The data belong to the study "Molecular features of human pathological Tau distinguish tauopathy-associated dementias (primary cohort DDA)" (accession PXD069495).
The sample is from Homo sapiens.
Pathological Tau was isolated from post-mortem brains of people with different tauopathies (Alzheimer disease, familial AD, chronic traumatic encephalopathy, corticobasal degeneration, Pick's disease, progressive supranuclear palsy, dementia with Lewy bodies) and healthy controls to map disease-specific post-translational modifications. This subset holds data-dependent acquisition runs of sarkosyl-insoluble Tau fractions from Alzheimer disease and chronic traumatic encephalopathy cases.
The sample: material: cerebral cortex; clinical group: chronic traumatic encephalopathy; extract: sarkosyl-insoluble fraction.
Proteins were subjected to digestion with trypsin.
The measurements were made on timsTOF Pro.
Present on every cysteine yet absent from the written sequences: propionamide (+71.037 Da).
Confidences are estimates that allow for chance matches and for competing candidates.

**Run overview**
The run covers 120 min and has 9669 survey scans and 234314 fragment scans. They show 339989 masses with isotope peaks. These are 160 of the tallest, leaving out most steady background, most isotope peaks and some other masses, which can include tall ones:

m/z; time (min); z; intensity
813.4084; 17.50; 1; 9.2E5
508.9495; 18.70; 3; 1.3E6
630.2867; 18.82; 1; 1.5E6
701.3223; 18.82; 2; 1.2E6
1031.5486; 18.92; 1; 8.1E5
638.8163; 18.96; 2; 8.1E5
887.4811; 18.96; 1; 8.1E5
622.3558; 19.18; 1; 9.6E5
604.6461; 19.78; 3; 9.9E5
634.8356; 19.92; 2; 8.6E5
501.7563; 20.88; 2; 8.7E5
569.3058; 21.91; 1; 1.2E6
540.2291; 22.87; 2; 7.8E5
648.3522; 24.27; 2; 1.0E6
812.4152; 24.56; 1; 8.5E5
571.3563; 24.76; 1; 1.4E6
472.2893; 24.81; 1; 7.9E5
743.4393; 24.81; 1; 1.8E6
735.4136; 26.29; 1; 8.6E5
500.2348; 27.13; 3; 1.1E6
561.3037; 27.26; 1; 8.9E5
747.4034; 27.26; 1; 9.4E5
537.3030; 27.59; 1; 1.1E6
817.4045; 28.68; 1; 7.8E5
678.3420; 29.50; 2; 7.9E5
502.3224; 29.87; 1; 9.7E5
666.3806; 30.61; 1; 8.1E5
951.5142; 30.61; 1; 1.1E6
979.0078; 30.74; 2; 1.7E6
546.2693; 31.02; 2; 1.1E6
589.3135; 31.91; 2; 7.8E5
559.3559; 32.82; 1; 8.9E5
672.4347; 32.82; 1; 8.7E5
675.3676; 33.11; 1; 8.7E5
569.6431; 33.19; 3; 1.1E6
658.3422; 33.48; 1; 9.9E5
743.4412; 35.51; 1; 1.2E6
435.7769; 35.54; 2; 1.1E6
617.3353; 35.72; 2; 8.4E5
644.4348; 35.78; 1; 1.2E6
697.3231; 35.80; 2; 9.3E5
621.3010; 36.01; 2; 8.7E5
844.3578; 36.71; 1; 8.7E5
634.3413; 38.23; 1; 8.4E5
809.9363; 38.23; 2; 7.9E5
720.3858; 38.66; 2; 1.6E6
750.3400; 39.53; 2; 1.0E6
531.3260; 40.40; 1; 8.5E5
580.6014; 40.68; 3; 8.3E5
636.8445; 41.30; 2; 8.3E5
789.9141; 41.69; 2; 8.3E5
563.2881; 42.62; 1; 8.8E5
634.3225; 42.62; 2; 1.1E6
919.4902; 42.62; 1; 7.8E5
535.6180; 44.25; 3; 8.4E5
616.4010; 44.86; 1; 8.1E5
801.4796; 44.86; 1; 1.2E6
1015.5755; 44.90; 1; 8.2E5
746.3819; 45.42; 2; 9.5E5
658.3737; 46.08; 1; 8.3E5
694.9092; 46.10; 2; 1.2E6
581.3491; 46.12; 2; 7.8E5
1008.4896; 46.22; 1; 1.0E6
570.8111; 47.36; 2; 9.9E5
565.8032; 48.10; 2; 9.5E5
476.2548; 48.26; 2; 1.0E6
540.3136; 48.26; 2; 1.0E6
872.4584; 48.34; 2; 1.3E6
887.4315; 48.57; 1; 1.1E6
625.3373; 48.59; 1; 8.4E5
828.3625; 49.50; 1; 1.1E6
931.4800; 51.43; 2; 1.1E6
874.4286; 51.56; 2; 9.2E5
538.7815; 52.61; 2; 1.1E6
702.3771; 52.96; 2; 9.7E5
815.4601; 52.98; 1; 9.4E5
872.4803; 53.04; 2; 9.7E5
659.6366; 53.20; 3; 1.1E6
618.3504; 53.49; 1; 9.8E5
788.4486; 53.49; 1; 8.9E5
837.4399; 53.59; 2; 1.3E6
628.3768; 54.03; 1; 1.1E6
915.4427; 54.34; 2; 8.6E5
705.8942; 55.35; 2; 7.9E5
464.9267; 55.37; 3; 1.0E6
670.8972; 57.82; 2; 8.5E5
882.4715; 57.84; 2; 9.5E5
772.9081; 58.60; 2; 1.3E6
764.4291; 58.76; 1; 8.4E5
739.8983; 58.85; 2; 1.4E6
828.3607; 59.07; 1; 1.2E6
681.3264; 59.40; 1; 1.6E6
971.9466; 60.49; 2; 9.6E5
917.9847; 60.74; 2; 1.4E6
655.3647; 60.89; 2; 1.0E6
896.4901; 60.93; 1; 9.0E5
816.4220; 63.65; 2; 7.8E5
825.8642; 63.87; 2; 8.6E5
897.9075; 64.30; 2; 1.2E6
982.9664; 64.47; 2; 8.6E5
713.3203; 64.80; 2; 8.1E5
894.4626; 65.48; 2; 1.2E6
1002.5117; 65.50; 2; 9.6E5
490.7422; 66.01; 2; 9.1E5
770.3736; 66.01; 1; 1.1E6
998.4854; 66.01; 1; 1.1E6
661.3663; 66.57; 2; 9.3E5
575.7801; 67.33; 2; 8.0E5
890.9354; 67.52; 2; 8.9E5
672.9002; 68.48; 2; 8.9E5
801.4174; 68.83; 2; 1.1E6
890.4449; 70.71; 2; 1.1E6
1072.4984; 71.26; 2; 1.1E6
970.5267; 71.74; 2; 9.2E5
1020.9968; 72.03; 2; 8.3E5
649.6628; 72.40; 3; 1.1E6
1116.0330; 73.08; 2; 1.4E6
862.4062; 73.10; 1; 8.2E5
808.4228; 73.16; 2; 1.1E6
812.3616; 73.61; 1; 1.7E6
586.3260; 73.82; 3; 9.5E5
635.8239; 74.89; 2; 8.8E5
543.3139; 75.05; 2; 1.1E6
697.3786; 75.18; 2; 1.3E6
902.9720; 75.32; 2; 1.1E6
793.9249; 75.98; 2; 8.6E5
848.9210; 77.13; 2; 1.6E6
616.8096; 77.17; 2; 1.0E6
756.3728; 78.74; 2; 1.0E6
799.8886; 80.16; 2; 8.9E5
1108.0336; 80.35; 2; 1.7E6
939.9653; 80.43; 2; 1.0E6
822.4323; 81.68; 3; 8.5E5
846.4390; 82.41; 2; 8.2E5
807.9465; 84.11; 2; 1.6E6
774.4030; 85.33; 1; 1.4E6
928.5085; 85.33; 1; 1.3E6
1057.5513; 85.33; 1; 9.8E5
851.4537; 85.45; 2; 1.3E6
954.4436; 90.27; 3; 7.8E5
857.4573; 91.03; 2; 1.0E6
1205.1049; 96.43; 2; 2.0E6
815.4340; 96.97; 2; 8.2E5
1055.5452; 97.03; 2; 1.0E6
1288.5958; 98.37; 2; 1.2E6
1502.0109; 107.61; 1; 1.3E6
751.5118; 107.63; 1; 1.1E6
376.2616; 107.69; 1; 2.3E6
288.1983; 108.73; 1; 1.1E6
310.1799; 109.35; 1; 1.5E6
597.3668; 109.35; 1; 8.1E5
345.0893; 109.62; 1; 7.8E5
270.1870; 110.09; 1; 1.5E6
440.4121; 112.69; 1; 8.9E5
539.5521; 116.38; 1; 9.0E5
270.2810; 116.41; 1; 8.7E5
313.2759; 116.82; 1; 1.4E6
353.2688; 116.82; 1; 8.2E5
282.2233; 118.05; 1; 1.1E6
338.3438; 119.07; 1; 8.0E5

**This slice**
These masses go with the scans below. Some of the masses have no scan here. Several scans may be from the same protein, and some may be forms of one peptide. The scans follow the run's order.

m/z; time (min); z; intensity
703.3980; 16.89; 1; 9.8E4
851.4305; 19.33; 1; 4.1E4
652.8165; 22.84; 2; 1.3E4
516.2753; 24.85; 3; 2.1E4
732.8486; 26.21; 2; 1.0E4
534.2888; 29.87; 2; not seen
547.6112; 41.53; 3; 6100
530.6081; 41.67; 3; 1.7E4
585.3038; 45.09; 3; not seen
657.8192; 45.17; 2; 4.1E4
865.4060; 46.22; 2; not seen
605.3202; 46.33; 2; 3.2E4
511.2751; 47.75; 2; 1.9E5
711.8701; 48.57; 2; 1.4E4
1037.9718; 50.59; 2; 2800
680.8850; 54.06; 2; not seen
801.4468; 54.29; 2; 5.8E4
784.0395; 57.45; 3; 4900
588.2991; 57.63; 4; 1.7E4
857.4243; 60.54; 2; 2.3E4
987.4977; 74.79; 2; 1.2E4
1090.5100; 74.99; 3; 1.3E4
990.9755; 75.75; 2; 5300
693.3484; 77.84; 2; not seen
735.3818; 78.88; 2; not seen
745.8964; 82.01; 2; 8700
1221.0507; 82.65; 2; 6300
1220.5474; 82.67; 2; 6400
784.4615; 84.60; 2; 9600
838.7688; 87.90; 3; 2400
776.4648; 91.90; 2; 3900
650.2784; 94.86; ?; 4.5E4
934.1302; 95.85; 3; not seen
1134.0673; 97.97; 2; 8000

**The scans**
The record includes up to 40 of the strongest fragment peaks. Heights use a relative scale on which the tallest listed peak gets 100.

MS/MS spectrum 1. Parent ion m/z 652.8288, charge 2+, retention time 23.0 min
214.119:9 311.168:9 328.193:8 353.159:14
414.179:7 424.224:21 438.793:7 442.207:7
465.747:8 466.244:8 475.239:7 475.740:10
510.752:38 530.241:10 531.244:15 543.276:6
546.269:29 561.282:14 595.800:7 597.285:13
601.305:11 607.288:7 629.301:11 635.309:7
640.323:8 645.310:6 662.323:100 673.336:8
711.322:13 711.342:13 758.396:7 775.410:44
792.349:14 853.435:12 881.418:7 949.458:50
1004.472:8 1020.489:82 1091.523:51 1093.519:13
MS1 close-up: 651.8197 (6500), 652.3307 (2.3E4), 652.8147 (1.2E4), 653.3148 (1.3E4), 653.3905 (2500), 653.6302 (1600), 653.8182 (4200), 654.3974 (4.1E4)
Possible identities:
#1 GGVAACITHNYK, probability 99%
From: Sacsin (SACS, Q9NZJ4)
Peaks accounted for:
424.224 y3
561.282 y4
662.323 y5
775.410 y6
949.458 y7
475.239 y7++
1020.489 y8
510.752 y8++
1091.523 y9
546.269 y9++
595.800 y10++
214.119 b3
530.241 b6
881.418 b9
645.310 y5-NH3
758.396 y6-NH3
853.435 a9
353.159 THN internal
466.244 ITHN internal

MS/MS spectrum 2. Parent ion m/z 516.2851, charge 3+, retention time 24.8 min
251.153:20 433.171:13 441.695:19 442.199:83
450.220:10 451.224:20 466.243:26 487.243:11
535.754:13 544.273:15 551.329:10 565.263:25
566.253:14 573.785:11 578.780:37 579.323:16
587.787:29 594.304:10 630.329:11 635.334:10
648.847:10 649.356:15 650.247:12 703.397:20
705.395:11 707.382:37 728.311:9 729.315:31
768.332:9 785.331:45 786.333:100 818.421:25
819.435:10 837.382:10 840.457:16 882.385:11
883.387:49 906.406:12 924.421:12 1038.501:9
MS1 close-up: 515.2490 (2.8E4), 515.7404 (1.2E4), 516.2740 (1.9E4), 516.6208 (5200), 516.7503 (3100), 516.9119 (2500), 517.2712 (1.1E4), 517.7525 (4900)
Possible identities:
#1 HISQLQHENSILK, probability 99%
From: Dynactin subunit 1 (DCTN1, Q14203)
Peaks accounted for:
703.397 y6
840.457 y7
648.847 y11++
705.395 y12++
251.153 b2
466.243 b4
579.323 b5
707.382 b6
487.243 b8++
544.273 b9++
587.787 b10++
535.754 b9-NH3++
578.780 b10-H2O++
551.329 a5

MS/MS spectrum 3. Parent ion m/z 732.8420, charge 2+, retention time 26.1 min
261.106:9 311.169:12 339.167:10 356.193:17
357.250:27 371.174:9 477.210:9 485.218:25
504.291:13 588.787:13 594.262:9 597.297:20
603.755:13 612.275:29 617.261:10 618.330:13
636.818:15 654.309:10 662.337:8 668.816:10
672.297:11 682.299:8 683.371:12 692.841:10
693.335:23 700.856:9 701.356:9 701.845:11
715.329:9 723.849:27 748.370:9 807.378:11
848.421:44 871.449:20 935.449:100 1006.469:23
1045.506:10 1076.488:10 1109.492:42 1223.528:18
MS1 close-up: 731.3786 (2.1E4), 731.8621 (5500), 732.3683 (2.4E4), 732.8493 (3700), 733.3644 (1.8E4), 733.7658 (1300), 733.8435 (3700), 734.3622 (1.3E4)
Possible identities:
#1 AGLNCSTENM(ox)PIK, probability 99%
From: Eukaryotic translation initiation factor 2 subunit 1 (EIF2S1, P05198)
Peaks accounted for:
357.250 y3
504.291 y4
618.330 y5
848.421 y7
935.449 y8
1109.492 y9
1223.528 y10
612.275 y10++
668.816 y11++
356.193 b4
617.261 b6
683.371 y6-CH4SO
871.449 y8-CH4SO
1045.506 y9-CH4SO
603.755 y10-NH3++
636.818 y11-CH4SO++
339.167 b4-NH3
723.849 p-H2O++

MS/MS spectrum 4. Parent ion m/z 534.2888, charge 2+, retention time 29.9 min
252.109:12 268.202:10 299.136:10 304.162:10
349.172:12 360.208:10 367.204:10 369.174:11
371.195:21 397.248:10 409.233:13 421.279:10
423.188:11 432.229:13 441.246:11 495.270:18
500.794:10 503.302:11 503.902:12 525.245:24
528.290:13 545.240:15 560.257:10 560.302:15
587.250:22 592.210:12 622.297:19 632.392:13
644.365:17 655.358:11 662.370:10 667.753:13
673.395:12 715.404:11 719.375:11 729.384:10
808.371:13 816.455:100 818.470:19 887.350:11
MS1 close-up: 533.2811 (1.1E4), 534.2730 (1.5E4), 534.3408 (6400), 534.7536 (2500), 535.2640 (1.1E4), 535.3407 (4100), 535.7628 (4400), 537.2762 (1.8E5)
Possible identities:
#1 NHPSVSWLK, probability 98%
From: Sacsin (SACS, Q9NZJ4)
Peaks accounted for:
360.208 y6++
816.455 y7
252.109 b2
622.297 b6
808.371 b7
371.195 PSVS internal

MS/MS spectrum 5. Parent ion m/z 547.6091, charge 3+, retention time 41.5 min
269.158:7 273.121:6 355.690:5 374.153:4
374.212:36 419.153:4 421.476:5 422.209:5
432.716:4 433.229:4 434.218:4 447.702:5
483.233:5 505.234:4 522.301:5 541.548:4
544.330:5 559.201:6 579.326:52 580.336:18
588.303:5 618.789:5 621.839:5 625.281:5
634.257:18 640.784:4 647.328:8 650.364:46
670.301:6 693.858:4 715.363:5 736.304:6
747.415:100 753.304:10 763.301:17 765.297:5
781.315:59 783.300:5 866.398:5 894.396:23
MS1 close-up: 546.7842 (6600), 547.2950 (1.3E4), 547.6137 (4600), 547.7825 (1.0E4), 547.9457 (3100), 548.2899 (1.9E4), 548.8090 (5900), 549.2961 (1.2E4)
Possible identities:
#1 SHEGPGSELPAGALYR, probability 90%
From: Dynactin subunit 1 (DCTN1, Q14203)
Peaks accounted for:
522.301 y4
579.326 y5
650.364 y6
747.415 y7
374.212 y7++
781.315 b8
894.396 b9
447.702 b9++
634.257 b7-H2O
763.301 b8-H2O
866.398 a9

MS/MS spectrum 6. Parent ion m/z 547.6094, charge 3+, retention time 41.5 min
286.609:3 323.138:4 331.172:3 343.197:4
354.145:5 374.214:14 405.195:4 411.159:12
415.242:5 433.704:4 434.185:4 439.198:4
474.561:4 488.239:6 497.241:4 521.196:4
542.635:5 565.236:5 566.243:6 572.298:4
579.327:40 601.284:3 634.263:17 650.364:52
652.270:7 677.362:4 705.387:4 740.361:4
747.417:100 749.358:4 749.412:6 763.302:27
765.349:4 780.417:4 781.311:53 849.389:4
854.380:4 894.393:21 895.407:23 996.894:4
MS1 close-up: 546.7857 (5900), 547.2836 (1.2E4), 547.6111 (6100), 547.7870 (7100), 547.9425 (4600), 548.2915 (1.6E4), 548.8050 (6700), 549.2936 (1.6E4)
The same precursor as scan 5 and at about the same time. Shared peaks include that scan's b8, b9, y5, y6, y7 and y7++.
Possible identities:
#1 SHEGPGSELPAGALYR, probability 99%
From: Dynactin subunit 1 (DCTN1, Q14203)
Peaks accounted for:
579.327 y5
650.364 y6
747.417 y7
374.214 y7++
354.145 b3
411.159 b4
565.236 b6
652.270 b7
781.311 b8
894.393 b9
634.263 b7-H2O
763.302 b8-H2O

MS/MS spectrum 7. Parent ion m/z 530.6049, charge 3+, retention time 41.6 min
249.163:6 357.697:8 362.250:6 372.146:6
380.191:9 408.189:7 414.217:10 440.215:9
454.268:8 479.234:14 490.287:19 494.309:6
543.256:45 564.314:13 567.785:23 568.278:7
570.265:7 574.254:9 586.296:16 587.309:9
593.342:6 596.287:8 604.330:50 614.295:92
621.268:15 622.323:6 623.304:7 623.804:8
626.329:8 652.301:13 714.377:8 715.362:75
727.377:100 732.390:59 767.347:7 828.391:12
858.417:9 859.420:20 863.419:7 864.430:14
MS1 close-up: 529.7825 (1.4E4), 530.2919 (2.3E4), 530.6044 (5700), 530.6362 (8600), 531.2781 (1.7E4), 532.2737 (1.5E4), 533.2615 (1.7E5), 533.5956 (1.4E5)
Possible identities:
#1 YLHEALMQNEITK, probability 99%
From: Sacsin (SACS, Q9NZJ4)
Peaks accounted for:
490.287 y4
604.330 y5
732.390 y6
414.217 b3
543.256 b4
614.295 b5
727.377 b6
858.417 b7
587.309 y5-NH3
714.377 y6-H2O
715.362 y6-NH3
357.697 y6-H2O++
596.287 b5-H2O
249.163 a2
586.296 a5
380.191 LHE internal

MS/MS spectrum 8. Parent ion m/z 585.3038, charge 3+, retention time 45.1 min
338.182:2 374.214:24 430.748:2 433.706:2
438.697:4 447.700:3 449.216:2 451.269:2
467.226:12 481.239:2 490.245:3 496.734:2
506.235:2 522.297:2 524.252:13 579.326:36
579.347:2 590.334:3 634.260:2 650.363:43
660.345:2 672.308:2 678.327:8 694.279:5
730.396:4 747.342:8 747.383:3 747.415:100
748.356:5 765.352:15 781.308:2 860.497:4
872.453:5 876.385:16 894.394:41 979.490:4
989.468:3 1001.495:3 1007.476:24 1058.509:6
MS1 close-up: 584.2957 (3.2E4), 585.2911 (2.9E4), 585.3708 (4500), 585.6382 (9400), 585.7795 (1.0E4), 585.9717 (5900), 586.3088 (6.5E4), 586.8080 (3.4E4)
Against scan 6, this peptide measures about 113.08 Da heavier. Recurring here: scan 6's y5, y6, y7 and y7++. Moved by the same mass: that scan's b3 to 467.226 (b4 here), b4 to 524.252 (b5 here), b6 to 678.327 (b7 here), b7 to 765.352 (b8 here), b8 to 894.394 (b9 here).
Possible identities:
#1 LSHEGPGSELPAGALYR, probability 99%
From: Dynactin subunit 1 (DCTN1, Q14203)
Peaks accounted for:
451.269 y3
522.297 y4
579.326 y5
650.363 y6
747.415 y7
374.214 y7++
860.497 y8
430.748 y8++
338.182 b3
467.226 b4
524.252 b5
678.327 b7
765.352 b8
894.394 b9
447.700 b9++
1007.476 b10
730.396 y7-NH3
449.216 b4-H2O
506.235 b5-H2O
747.342 b8-H2O
876.385 b9-H2O
438.697 b9-H2O++
989.468 b10-H2O
979.490 a10

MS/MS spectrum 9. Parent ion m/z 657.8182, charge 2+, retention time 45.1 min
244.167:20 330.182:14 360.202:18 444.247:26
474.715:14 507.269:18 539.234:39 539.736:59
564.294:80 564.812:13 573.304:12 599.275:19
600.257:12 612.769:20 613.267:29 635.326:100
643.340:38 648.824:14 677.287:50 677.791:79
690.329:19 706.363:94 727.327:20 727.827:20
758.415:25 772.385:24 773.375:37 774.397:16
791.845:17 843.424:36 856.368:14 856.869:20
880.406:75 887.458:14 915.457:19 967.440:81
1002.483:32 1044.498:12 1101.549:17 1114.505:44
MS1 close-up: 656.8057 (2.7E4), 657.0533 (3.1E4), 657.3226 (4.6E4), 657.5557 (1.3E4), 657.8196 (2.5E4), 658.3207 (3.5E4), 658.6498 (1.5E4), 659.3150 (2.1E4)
Possible identities:
#1 VTFSCAAGFGQR, probability 99%
From: Dynactin subunit 1 (DCTN1, Q14203)
Peaks accounted for:
360.202 y3
507.269 y4
564.294 y5
635.326 y6
706.363 y7
880.406 y8
967.440 y9
1114.505 y10
599.275 y11-H2O++
330.182 b3-H2O
648.824 p-H2O++
Looks chimeric with: RPSPHDEEEFEVEEAAEAQAEPK, 4+, precursor 656.80. Ions: y2 244.167, y4 444.247, y6 643.340, b6 690.329, y7 772.385, y8 843.424

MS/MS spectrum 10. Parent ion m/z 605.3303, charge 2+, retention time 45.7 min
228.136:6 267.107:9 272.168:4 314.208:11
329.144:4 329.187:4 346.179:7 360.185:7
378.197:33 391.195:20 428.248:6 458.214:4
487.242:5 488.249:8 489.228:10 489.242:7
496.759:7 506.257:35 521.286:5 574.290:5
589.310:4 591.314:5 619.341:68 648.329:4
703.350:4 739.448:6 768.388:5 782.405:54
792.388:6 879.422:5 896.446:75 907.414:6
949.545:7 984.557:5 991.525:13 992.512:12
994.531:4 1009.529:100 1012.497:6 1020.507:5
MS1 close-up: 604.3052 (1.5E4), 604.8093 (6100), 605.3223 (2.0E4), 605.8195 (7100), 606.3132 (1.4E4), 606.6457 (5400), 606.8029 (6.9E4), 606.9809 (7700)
Possible identities:
#1 TVLNYLQSSGK, probability 99%
From: Sacsin (SACS, Q9NZJ4)
Peaks accounted for:
378.197 y4
506.257 y5
619.341 y6
782.405 y7
896.446 y8
1009.529 y9
314.208 b3
428.248 b4
591.314 b5
360.185 y4-H2O
488.249 y5-H2O
489.228 y5-NH3
879.422 y8-NH3
991.525 y9-H2O
992.512 y9-NH3
496.759 y9-NH3++
574.290 b5-NH3
228.136 LN internal
391.195 LNY internal

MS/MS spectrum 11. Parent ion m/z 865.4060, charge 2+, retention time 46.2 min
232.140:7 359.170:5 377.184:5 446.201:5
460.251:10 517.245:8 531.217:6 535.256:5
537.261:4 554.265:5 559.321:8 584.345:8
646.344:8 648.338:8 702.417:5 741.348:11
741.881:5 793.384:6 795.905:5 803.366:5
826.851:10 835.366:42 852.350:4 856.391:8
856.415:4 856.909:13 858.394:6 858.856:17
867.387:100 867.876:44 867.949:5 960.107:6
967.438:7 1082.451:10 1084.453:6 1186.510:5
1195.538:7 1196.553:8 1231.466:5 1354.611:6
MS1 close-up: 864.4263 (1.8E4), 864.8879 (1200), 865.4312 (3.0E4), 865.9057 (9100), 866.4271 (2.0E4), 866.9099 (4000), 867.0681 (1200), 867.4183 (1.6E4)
Possible identities:
#1 FTQSALDCM(ox)SVEVGR, probability 99%
From: Dynactin subunit 1 (DCTN1, Q14203)
Peaks accounted for:
232.140 y2
460.251 y4
559.321 y5
646.344 y6
793.384 y7
967.438 y8
1082.451 y9
1195.538 y10
741.348 y13++
377.184 b3
535.256 b5
648.338 b6
1084.453 b9
359.170 b3-H2O
446.201 b4-H2O
517.245 b5-H2O
856.391 p-H2O++

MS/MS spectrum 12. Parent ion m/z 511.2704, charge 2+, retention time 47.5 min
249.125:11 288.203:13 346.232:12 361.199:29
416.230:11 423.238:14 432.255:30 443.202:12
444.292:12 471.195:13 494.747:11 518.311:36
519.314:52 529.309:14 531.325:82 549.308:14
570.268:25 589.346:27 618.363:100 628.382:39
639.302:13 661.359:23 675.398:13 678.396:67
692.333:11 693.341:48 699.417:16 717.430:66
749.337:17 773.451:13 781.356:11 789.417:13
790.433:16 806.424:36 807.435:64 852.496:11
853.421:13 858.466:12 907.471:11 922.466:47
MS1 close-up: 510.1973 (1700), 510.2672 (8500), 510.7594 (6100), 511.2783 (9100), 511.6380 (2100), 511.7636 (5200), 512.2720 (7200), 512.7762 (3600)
Possible identities:
#1 VDEFSGVLR, probability 99%
From: Sacsin (SACS, Q9NZJ4)
Peaks accounted for:
288.203 y2
444.292 y4
531.325 y5
678.396 y6
807.435 y7
922.466 y8

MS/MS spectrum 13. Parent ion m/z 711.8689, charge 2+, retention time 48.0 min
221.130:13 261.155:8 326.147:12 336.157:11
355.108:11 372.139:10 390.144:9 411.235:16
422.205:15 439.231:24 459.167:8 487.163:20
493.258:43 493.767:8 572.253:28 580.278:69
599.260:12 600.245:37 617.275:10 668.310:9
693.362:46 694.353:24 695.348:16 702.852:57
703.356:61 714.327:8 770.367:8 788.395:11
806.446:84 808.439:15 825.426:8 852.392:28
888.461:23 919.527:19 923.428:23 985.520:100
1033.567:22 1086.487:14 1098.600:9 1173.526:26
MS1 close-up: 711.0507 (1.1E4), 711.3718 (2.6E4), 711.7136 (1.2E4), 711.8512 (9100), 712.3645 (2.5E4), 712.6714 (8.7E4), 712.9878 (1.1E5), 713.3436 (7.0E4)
Possible identities:
#1 QSCNILISTMNK, probability 90%
From: Dynactin subunit 1 (DCTN1, Q14203)
Peaks accounted for:
261.155 y2
580.278 y5
693.362 y6
806.446 y7
919.527 y8
1033.567 y9
390.144 b3
617.275 b5
372.139 b3-H2O
487.163 b4-NH3
599.260 b5-H2O
600.245 b5-NH3
825.426 b7-H2O
702.852 p-H2O++
703.356 p-H2O++ 13C

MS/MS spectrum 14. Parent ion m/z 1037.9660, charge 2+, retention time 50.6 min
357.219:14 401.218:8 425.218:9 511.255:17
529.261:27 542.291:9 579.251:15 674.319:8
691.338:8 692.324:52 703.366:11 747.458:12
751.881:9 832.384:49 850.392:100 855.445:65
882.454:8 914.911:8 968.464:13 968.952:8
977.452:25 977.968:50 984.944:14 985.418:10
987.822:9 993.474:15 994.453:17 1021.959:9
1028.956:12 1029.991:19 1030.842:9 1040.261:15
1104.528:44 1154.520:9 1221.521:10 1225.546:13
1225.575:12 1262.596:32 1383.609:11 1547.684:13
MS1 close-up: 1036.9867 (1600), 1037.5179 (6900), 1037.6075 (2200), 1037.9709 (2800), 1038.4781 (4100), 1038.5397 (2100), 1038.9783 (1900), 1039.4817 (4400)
Possible identities:
#1 ASEQIYGTPSSSP(ox)YECLR, probability 15%
#2 ASEQIYGTP(ox)SSSPYECLR, probability 15%
Positional isomers that this scan does not fully resolve.
From: Dynactin subunit 1 (DCTN1, Q14203), if the peptide is right
Peaks accounted for, assuming the first:
1225.546 y10
1383.609 y12
529.261 b5
692.324 b6
850.392 b8
511.255 b5-H2O
674.319 b6-H2O
832.384 b8-H2O
1028.956 p-H2O++

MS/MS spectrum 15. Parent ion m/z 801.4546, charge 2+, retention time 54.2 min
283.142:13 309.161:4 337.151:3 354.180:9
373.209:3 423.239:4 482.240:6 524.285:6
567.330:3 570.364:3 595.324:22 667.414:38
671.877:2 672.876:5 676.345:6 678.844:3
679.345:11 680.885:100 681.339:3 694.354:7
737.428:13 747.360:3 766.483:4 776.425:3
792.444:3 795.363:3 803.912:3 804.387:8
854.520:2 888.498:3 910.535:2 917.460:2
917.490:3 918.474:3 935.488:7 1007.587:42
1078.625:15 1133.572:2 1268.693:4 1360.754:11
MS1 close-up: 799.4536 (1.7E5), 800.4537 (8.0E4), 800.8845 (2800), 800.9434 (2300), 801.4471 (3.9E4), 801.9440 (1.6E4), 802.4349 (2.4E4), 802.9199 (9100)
Possible identities:
#1 GAIPGQAPGSVPGPGLVK, probability 90%
From: Dynactin subunit 1 (DCTN1, Q14203)
Peaks accounted for:
570.364 y6
667.414 y7
766.483 y8
910.535 y10
1007.587 y11
1078.625 y12
1360.754 y15
680.885 y15++
737.428 y16++
524.285 b6
595.324 b7
935.488 b11
671.877 y15-H2O++
917.490 b11-H2O
918.474 b11-NH3
792.444 p-H2O++
283.142 PGQ internal
354.180 PGQA internal

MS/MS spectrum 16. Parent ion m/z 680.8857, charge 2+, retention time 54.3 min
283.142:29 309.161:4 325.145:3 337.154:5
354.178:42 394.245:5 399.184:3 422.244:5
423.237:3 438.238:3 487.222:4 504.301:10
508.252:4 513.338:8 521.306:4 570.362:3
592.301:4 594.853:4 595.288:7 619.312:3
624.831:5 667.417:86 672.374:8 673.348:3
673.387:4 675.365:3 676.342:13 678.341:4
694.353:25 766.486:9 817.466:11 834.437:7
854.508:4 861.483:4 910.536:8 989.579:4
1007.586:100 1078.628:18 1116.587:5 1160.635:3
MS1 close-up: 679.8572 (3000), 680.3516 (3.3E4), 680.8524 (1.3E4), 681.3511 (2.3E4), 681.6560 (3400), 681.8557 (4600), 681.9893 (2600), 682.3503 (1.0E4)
Relative to scan 15, the neutral mass is about 241.14 Da lighter. Recurring here: scan 15's y6, y7, y8, y10, y11 and y12. Moved by the same mass: that scan's b6 to 283.142 (b3 here), b7 to 354.178 (b4 here), b11 to 694.353 (b8 here).
Possible identities:
#1 PGQAPGSVPGPGLVK, probability 99%
From: Dynactin subunit 1 (DCTN1, Q14203)
Peaks accounted for:
513.338 y5
570.362 y6
667.417 y7
766.486 y8
910.536 y10
1007.586 y11
504.301 y11++
1078.628 y12
283.142 b3
354.178 b4
508.252 b6
595.288 b7
694.353 b8
989.579 y11-H2O
337.154 b4-NH3
676.342 b8-H2O
672.374 p-NH3++
422.244 PGPGL internal
438.238 PGSVP internal
521.306 PGPGLV internal

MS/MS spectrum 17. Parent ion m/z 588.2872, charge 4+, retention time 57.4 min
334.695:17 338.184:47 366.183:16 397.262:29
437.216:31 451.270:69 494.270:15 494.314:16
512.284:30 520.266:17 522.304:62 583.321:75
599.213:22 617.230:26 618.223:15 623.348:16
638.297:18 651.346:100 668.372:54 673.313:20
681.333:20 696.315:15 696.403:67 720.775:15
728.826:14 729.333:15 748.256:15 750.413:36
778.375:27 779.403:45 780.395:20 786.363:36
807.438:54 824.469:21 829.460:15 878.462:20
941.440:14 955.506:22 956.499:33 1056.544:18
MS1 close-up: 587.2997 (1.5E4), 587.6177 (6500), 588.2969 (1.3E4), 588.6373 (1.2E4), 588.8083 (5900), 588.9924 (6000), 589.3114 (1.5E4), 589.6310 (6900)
Possible identities:
#1 SIHLAEQPEDCTMQLADHIK, probability 99%
From: Dynactin subunit 1 (DCTN1, Q14203)
Peaks accounted for:
397.262 y3
512.284 y4
583.321 y5
696.403 y6
824.469 y7
955.506 y8
1056.544 y9
673.313 y11++
786.363 y13++
338.184 b3
451.270 b4
522.304 b5
651.346 b6
779.403 b7
494.270 y4-H2O
807.438 y7-NH3
520.266 y9-NH3++
728.826 y12-H2O++
729.333 y12-NH3++
941.440 y16-H2O++
623.348 a6
437.216 LADH internal

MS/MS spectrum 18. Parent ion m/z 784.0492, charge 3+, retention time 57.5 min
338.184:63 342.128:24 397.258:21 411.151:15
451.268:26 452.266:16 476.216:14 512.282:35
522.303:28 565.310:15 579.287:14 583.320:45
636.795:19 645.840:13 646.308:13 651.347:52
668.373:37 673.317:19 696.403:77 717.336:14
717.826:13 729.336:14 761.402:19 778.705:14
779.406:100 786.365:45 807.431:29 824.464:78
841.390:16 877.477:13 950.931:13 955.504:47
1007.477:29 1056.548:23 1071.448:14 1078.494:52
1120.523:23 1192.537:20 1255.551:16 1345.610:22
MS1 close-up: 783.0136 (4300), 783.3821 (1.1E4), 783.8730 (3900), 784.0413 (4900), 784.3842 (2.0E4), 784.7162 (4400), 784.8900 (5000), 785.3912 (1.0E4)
Same neutral mass as scan 17, at another charge and at about the same time. Shared peaks include that scan's y4, y5, y6, y7, y8, y9, y11++ and y13++.
Possible identities:
#1 SIHLAEQPEDCTMQLADHIK, probability 99%
From: Dynactin subunit 1 (DCTN1, Q14203)
Peaks accounted for:
397.258 y3
512.282 y4
583.320 y5
696.403 y6
824.464 y7
955.504 y8
1056.548 y9
1345.610 y11
673.317 y11++
786.365 y13++
717.336 y18+++
338.184 b3
451.268 b4
522.303 b5
651.347 b6
779.406 b7
1120.523 b10
565.310 y5-H2O
807.431 y7-NH3
729.336 y12-NH3++
841.390 y14-H2O++
761.402 b7-H2O
342.128 PED internal

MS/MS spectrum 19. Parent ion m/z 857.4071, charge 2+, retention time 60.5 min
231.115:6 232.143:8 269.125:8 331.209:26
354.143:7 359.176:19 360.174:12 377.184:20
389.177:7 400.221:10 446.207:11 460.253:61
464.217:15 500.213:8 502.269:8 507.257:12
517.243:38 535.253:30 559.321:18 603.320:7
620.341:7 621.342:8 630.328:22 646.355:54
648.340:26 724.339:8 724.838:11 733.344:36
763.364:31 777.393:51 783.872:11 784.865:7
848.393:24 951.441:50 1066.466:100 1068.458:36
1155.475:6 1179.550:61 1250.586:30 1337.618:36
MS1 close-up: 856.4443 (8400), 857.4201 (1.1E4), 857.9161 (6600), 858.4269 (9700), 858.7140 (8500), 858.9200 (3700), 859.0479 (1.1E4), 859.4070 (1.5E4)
Compared with scan 11, this peptide measures about 16.00 Da lighter. The peaks in common include that scan's b3, b5, b6, y2, y4, y5 and y6. Shifted by that mass: scan 11's b9 to 1068.458, y7 to 777.393, y8 to 951.441, y9 to 1066.466, y10 to 1179.550.
Possible identities:
#1 FTQSALDCMSVEVGR, probability 99%
From: Dynactin subunit 1 (DCTN1, Q14203)
Peaks accounted for:
232.143 y2
331.209 y3
460.253 y4
559.321 y5
646.355 y6
777.393 y7
951.441 y8
1066.466 y9
1179.550 y10
1250.586 y11
1337.618 y12
733.344 y13++
783.872 y14++
377.184 b3
464.217 b4
535.253 b5
648.340 b6
763.364 b7
1068.458 b9
1155.475 b10
724.339 y13-H2O++
724.838 y13-NH3++
231.115 b2-H2O
359.176 b3-H2O
446.207 b4-H2O
517.243 b5-H2O
630.328 b6-H2O
507.257 a5
620.341 a6
848.393 p-H2O++
400.221 QSAL internal

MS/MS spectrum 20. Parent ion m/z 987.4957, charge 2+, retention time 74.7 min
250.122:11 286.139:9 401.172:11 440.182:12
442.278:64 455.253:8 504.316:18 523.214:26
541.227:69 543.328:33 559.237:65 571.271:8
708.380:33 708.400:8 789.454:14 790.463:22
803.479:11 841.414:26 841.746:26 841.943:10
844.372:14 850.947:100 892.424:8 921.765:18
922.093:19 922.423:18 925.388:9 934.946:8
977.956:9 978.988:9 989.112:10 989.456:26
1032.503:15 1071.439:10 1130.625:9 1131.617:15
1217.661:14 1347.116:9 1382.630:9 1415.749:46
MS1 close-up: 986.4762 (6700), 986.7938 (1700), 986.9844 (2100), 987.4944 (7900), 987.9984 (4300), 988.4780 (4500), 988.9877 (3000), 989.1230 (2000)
Possible identities:
#1 DSAPSTPTSPTEFLTPGLR, probability 90%
From: Sacsin (SACS, Q9NZJ4)
Peaks accounted for:
442.278 y4
543.328 y5
803.479 y7
1130.625 y10
1217.661 y11
1415.749 y13
708.380 y13++
850.947 y16++
559.237 b6
844.372 b9
841.943 y16-H2O++
440.182 b5-H2O
541.227 b6-H2O
978.988 p-NH3++
286.139 PST internal
571.271 PSTPTS internal

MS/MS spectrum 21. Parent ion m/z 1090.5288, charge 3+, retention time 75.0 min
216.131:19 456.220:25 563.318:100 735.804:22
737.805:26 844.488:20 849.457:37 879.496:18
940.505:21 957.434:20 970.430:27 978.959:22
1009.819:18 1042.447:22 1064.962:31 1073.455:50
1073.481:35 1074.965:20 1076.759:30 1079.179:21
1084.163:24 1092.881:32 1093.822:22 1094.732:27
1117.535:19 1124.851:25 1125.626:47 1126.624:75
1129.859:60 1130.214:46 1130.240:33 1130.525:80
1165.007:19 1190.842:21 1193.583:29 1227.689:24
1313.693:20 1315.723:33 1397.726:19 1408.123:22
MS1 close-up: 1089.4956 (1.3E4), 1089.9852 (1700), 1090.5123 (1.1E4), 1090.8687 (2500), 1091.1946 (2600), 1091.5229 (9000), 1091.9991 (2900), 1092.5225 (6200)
Possible identities: no reliable match

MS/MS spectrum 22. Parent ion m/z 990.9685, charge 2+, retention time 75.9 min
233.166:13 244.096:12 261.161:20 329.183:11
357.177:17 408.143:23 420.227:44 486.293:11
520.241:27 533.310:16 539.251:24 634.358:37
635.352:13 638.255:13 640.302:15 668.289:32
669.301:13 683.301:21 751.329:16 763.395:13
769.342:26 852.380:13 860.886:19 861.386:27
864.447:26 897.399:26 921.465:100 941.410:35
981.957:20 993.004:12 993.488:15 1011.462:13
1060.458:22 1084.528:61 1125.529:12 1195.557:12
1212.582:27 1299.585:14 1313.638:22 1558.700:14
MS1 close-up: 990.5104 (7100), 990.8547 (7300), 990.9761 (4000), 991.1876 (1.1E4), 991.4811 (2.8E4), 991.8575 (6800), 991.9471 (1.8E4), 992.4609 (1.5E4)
Possible identities:
#1 FLYDETQYGTETLWSK, probability 99%
From: Sacsin (SACS, Q9NZJ4)
Peaks accounted for:
420.227 y3
533.310 y4
634.358 y5
763.395 y6
864.447 y7
921.465 y8
1084.528 y9
1212.582 y10
1313.638 y11
860.886 y14++
261.161 b2
539.251 b4
668.289 b5
769.342 b6
897.399 b7
1060.458 b8
1195.557 y10-NH3
852.380 y14-NH3++
751.329 b6-H2O
233.166 a2
640.302 a5
981.957 p-H2O++
408.143 YDE internal
861.386 y14++ 13C

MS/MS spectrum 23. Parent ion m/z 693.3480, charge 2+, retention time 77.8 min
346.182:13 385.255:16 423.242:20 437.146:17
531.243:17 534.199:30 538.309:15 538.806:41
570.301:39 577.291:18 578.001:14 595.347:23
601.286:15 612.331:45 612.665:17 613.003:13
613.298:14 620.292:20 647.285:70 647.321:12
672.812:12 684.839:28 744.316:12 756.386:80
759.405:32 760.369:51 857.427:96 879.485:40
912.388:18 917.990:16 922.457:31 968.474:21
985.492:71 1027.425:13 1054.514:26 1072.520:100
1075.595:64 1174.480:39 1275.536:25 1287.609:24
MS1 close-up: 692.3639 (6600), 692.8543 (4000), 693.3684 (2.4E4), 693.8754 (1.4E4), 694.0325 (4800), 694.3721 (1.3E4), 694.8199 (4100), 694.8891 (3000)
Possible identities:
#1 VDVSQTWFTFR, probability 99%
From: Isoform 3 of Proto-oncogene tyrosine-protein kinase Src (SRC, P12931-3)
Peaks accounted for:
423.242 y3
570.301 y4
756.386 y5
857.427 y6
985.492 y7
1072.520 y8
968.474 y7-NH3
1054.514 y8-H2O
577.291 y9-H2O++
684.839 p-NH3++

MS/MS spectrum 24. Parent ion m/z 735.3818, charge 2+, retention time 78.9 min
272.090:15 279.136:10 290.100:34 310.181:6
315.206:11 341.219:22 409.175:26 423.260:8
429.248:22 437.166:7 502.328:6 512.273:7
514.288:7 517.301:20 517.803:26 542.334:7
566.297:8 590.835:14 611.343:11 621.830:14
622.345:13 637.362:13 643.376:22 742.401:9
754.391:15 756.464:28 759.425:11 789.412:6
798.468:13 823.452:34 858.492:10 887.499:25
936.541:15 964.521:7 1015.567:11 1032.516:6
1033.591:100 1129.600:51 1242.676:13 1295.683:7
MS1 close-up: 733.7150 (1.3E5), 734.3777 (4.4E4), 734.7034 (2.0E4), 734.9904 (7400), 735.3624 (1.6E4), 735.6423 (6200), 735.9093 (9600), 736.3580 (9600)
Possible identities:
#1 SSDFPLSVDVIYK, probability 99%
From: Sacsin (SACS, Q9NZJ4)
Peaks accounted for:
310.181 y2
423.260 y3
637.362 y5
823.452 y7
936.541 y8
1033.591 y9
517.301 y9++
590.835 y10++
1295.683 y11
290.100 b3
437.166 b4
1015.567 y9-H2O
272.090 b3-H2O
409.175 a4
512.273 PLSVD internal
611.343 PLSVDV internal
Looks chimeric with: NLINQMLTINPAK, 2+, precursor 735.41. Ions: b3 341.219, y4 429.248, y5 542.334, y6 643.376, y7 756.464, y8 887.499, y10 1129.600

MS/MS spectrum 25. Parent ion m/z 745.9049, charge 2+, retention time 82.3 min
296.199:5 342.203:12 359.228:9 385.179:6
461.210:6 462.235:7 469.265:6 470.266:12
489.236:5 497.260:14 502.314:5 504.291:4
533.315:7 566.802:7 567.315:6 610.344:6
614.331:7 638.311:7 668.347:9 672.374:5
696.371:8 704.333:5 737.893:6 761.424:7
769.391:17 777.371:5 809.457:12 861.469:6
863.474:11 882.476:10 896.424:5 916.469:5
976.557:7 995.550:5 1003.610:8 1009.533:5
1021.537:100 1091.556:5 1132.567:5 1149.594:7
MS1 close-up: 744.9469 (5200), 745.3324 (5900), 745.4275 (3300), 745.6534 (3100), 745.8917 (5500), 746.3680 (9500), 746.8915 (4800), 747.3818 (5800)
Possible identities:
#1 LDLQPDLYCLVK, probability 99%
From: Sacsin (SACS, Q9NZJ4)
Peaks accounted for:
533.315 y4
696.371 y5
809.457 y6
1021.537 y8
1149.594 y9
342.203 b3
470.266 b4
567.315 b5
1132.567 y9-NH3
489.236 PDLY internal

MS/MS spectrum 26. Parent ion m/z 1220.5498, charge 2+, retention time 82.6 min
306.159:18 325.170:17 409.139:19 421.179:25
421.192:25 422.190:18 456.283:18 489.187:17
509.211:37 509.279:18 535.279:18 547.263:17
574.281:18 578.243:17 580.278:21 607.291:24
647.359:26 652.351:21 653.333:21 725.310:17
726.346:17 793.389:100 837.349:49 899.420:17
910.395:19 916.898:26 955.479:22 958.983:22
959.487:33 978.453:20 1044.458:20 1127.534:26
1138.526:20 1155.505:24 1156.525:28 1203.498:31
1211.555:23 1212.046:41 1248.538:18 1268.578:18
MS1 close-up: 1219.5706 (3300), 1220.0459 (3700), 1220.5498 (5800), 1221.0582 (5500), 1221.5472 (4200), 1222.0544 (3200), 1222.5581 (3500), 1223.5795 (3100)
Possible identities:
#1 ELLQNADDANATECSFLIDMR, probability 90%
From: Sacsin (SACS, Q9NZJ4)
Peaks accounted for:
306.159 y2
421.192 y3
647.359 y5
899.420 b8
1155.505 b11
1268.578 y10-NH3
1138.526 b11-NH3
1127.534 a11
1211.555 p-H2O++
1212.046 p-NH3++

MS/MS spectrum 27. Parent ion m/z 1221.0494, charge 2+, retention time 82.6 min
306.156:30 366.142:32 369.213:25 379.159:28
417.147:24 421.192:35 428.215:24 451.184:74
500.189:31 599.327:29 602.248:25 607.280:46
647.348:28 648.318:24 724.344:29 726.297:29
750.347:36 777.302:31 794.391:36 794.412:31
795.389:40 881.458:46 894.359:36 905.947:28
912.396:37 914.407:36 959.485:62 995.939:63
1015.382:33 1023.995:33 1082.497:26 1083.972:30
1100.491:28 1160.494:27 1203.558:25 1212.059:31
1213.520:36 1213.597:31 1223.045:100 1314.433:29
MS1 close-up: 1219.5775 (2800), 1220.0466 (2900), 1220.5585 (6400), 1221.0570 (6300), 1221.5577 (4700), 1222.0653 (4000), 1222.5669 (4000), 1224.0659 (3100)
Possible identities:
#1 ELLQN(deam)ADDANATECSFLIDMR, probability 40%
#2 ELLQNADDAN(deam)ATECSFLIDMR, probability 15%
Positional isomers that this scan does not fully resolve.
From: Sacsin (SACS, Q9NZJ4), if the peptide is right
Peaks accounted for, assuming the first:
306.156 y2
647.348 y5
794.412 y6
881.458 y7

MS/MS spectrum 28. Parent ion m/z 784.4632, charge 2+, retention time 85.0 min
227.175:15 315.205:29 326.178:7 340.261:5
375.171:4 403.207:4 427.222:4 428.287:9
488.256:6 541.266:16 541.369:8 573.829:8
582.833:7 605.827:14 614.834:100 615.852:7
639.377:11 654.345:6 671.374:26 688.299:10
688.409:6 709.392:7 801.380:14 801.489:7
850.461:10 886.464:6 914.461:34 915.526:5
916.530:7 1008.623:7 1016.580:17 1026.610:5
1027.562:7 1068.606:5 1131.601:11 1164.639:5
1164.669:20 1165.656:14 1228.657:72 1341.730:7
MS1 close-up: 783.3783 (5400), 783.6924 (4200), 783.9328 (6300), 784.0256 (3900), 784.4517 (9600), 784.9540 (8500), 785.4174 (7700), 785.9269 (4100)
Possible identities:
#1 ILLPDTNLM(ox)LLPAK, probability 99%
From: Sacsin (SACS, Q9NZJ4)
Peaks accounted for:
315.205 y3
428.287 y4
541.369 y5
688.409 y6
801.489 y7
915.526 y8
1016.580 y9
1131.601 y10
1228.657 y11
614.834 y11++
1341.730 y12
671.374 y12++
227.175 b2
340.261 b3
1027.562 b9
1164.669 y11-CH4SO
582.833 y11-CH4SO++
605.827 y11-H2O++
639.377 y12-CH4SO++
375.171 NLM(ox) internal
488.256 NLM(ox)L internal
688.299 PDTNLM(ox) internal

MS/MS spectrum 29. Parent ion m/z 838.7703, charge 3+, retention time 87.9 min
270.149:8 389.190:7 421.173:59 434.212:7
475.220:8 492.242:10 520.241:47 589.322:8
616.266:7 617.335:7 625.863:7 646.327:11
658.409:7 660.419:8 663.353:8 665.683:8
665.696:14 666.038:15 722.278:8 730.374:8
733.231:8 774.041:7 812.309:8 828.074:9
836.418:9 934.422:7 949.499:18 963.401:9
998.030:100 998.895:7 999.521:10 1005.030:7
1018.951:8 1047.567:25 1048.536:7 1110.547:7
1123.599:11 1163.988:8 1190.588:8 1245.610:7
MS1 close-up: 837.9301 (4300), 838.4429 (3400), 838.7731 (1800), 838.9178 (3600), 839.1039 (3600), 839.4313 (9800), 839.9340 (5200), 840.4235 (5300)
Possible identities:
#1 DSAFVPLLSCHTANIESPTSILK, probability 90%
From: Sacsin (SACS, Q9NZJ4)
Peaks accounted for:
658.409 y6
836.418 y15++
949.499 y17++
998.030 y18++
1047.567 y19++
421.173 b4
520.241 b5
730.374 b7
492.242 a5

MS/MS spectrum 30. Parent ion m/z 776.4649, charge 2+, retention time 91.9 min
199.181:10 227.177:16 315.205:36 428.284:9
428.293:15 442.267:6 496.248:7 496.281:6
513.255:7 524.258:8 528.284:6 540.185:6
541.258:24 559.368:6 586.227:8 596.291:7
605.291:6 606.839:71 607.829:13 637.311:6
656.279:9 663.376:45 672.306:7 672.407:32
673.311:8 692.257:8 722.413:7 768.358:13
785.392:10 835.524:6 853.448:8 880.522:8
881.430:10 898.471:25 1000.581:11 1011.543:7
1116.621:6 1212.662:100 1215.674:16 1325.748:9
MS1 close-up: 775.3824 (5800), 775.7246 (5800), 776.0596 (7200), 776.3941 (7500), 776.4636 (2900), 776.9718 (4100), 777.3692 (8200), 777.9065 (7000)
Relative to scan 28, this peptide measures about 16.00 Da lighter. The peaks in common include that scan's b2, y3 and y4. Shifted by that mass, divided by the ion's charge: scan 28's b9 to 1011.543, y6 to 672.407, y9 to 1000.581, y11 to 1212.662, y11++ to 606.839.
Possible identities:
#1 ILLPDTNLMLLPAK, probability 99%
From: Sacsin (SACS, Q9NZJ4)
Peaks accounted for:
315.205 y3
428.284 y4
672.407 y6
1000.581 y9
1212.662 y11
606.839 y11++
1325.748 y12
663.376 y12++
227.177 b2
880.522 b8
1011.543 b9
199.181 a2
541.258 PDTNL internal

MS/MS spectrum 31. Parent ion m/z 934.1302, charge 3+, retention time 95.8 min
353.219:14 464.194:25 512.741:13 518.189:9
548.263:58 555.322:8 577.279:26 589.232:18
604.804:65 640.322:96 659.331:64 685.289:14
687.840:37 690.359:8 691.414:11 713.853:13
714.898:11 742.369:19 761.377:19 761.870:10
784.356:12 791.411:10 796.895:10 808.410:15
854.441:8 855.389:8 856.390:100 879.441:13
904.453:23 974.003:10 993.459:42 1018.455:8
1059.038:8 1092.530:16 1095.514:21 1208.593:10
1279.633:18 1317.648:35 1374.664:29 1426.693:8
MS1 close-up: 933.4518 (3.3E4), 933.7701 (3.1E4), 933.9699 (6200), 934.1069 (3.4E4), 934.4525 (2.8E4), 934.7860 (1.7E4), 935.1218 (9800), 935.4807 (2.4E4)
Possible identities:
#1 M(ox)PGTDAPGIPAALAFGPQVSDTLLDCR, probability 98%
From: Dynactin subunit 1 (DCTN1, Q14203)
Peaks accounted for:
464.194 y3
577.279 y4
690.359 y5
791.411 y6
993.459 y8
1092.530 y9
1317.648 y11
659.331 y11++
1374.664 y12
687.840 y12++
761.377 y13++
796.895 y14++
518.189 b5
589.232 b6
856.390 b9
1095.514 b12
1208.593 b13
1279.633 b14
1426.693 b15
353.219 IPAA internal

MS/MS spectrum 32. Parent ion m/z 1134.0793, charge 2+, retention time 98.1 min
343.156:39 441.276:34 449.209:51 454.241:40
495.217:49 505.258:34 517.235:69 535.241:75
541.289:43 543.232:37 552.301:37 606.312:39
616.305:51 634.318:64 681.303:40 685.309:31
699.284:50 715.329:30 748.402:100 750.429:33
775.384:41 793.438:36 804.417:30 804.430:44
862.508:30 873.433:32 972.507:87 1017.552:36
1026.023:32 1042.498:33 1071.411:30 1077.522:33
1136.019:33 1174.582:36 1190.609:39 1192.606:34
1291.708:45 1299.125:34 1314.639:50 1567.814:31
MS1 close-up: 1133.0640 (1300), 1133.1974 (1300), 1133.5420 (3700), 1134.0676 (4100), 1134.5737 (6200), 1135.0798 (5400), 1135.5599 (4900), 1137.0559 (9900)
Possible identities:
#1 ELYEVIGCVPVDDLEVYLK, probability 90%
From: Sacsin (SACS, Q9NZJ4)
Peaks accounted for:
1190.609 y10
535.241 b4
634.318 b5
804.417 b7
1077.522 b9
1174.582 b10
517.235 b4-H2O
616.305 b5-H2O
606.312 a5

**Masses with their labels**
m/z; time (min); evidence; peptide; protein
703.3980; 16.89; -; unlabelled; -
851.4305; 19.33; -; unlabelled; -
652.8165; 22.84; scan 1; GGVAACITHNYK; SACS
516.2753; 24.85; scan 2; HISQLQHENSILK; DCTN1
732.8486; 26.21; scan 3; AGLNCSTENM(ox)PIK; EIF2S1
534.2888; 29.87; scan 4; NHPSVSWLK; SACS
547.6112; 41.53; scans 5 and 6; SHEGPGSELPAGALYR; DCTN1
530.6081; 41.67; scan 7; YLHEALMQNEITK; SACS
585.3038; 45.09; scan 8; LSHEGPGSELPAGALYR; DCTN1
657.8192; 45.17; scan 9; VTFSCAAGFGQR; DCTN1
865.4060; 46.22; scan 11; FTQSALDCM(ox)SVEVGR; DCTN1
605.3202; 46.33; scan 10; TVLNYLQSSGK; SACS
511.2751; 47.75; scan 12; VDEFSGVLR; SACS
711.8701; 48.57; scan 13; QSCNILISTMNK; DCTN1
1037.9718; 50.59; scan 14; ASEQIYGTPSSSP(ox)YECLR (only a guess); DCTN1, if the peptide is right
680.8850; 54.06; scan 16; PGQAPGSVPGPGLVK; DCTN1
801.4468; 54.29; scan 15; GAIPGQAPGSVPGPGLVK; DCTN1
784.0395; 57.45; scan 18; SIHLAEQPEDCTMQLADHIK; DCTN1
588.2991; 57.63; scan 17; SIHLAEQPEDCTMQLADHIK; DCTN1
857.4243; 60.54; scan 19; FTQSALDCMSVEVGR; DCTN1
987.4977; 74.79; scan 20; DSAPSTPTSPTEFLTPGLR; SACS
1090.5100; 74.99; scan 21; unlabelled; -
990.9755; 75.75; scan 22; FLYDETQYGTETLWSK; SACS
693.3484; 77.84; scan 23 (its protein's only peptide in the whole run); VDVSQTWFTFR; SRC (rests on one peptide)
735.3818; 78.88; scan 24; SSDFPLSVDVIYK; SACS
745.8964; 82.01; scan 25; LDLQPDLYCLVK; SACS
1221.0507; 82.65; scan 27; ELLQN(deam)ADDANATECSFLIDMR (only a guess); SACS, if the peptide is right
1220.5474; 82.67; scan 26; ELLQNADDANATECSFLIDMR; SACS
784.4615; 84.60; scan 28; ILLPDTNLM(ox)LLPAK; SACS
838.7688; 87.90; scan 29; DSAFVPLLSCHTANIESPTSILK; SACS
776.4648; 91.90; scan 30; ILLPDTNLMLLPAK; SACS
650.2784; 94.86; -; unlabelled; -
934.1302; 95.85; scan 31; M(ox)PGTDAPGIPAALAFGPQVSDTLLDCR; DCTN1
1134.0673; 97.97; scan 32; ELYEVIGCVPVDDLEVYLK; SACS

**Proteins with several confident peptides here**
- Scans 1, 4, 7, 10, 12, 20, 22, 24, 25, 26, 28, 29, 30 and 32: 13 peptides of Sacsin (SACS, Q9NZJ4). These scans cover residues 131-146, 521-533, 589-599, 772-780, 1480-1500, 2085-2093, 2322-2334, 2451-2464, 2851-2862, 2968-2979, 3341-3363, 3461-3479 and 4256-4274 of its 4579 residues. Scan 27 may belong here too.
- Scans 2, 5, 6, 8, 9, 11, 13, 15, 16, 17, 18, 19 and 31: 10 peptides of Dynactin subunit 1 (DCTN1, Q14203). These scans cover residues 732-766, 805-831, 891-902, 1071-1088, 1103-1115, 1134-1150 and 1248-1259 of its 1278 residues. Scan 14 may belong here too.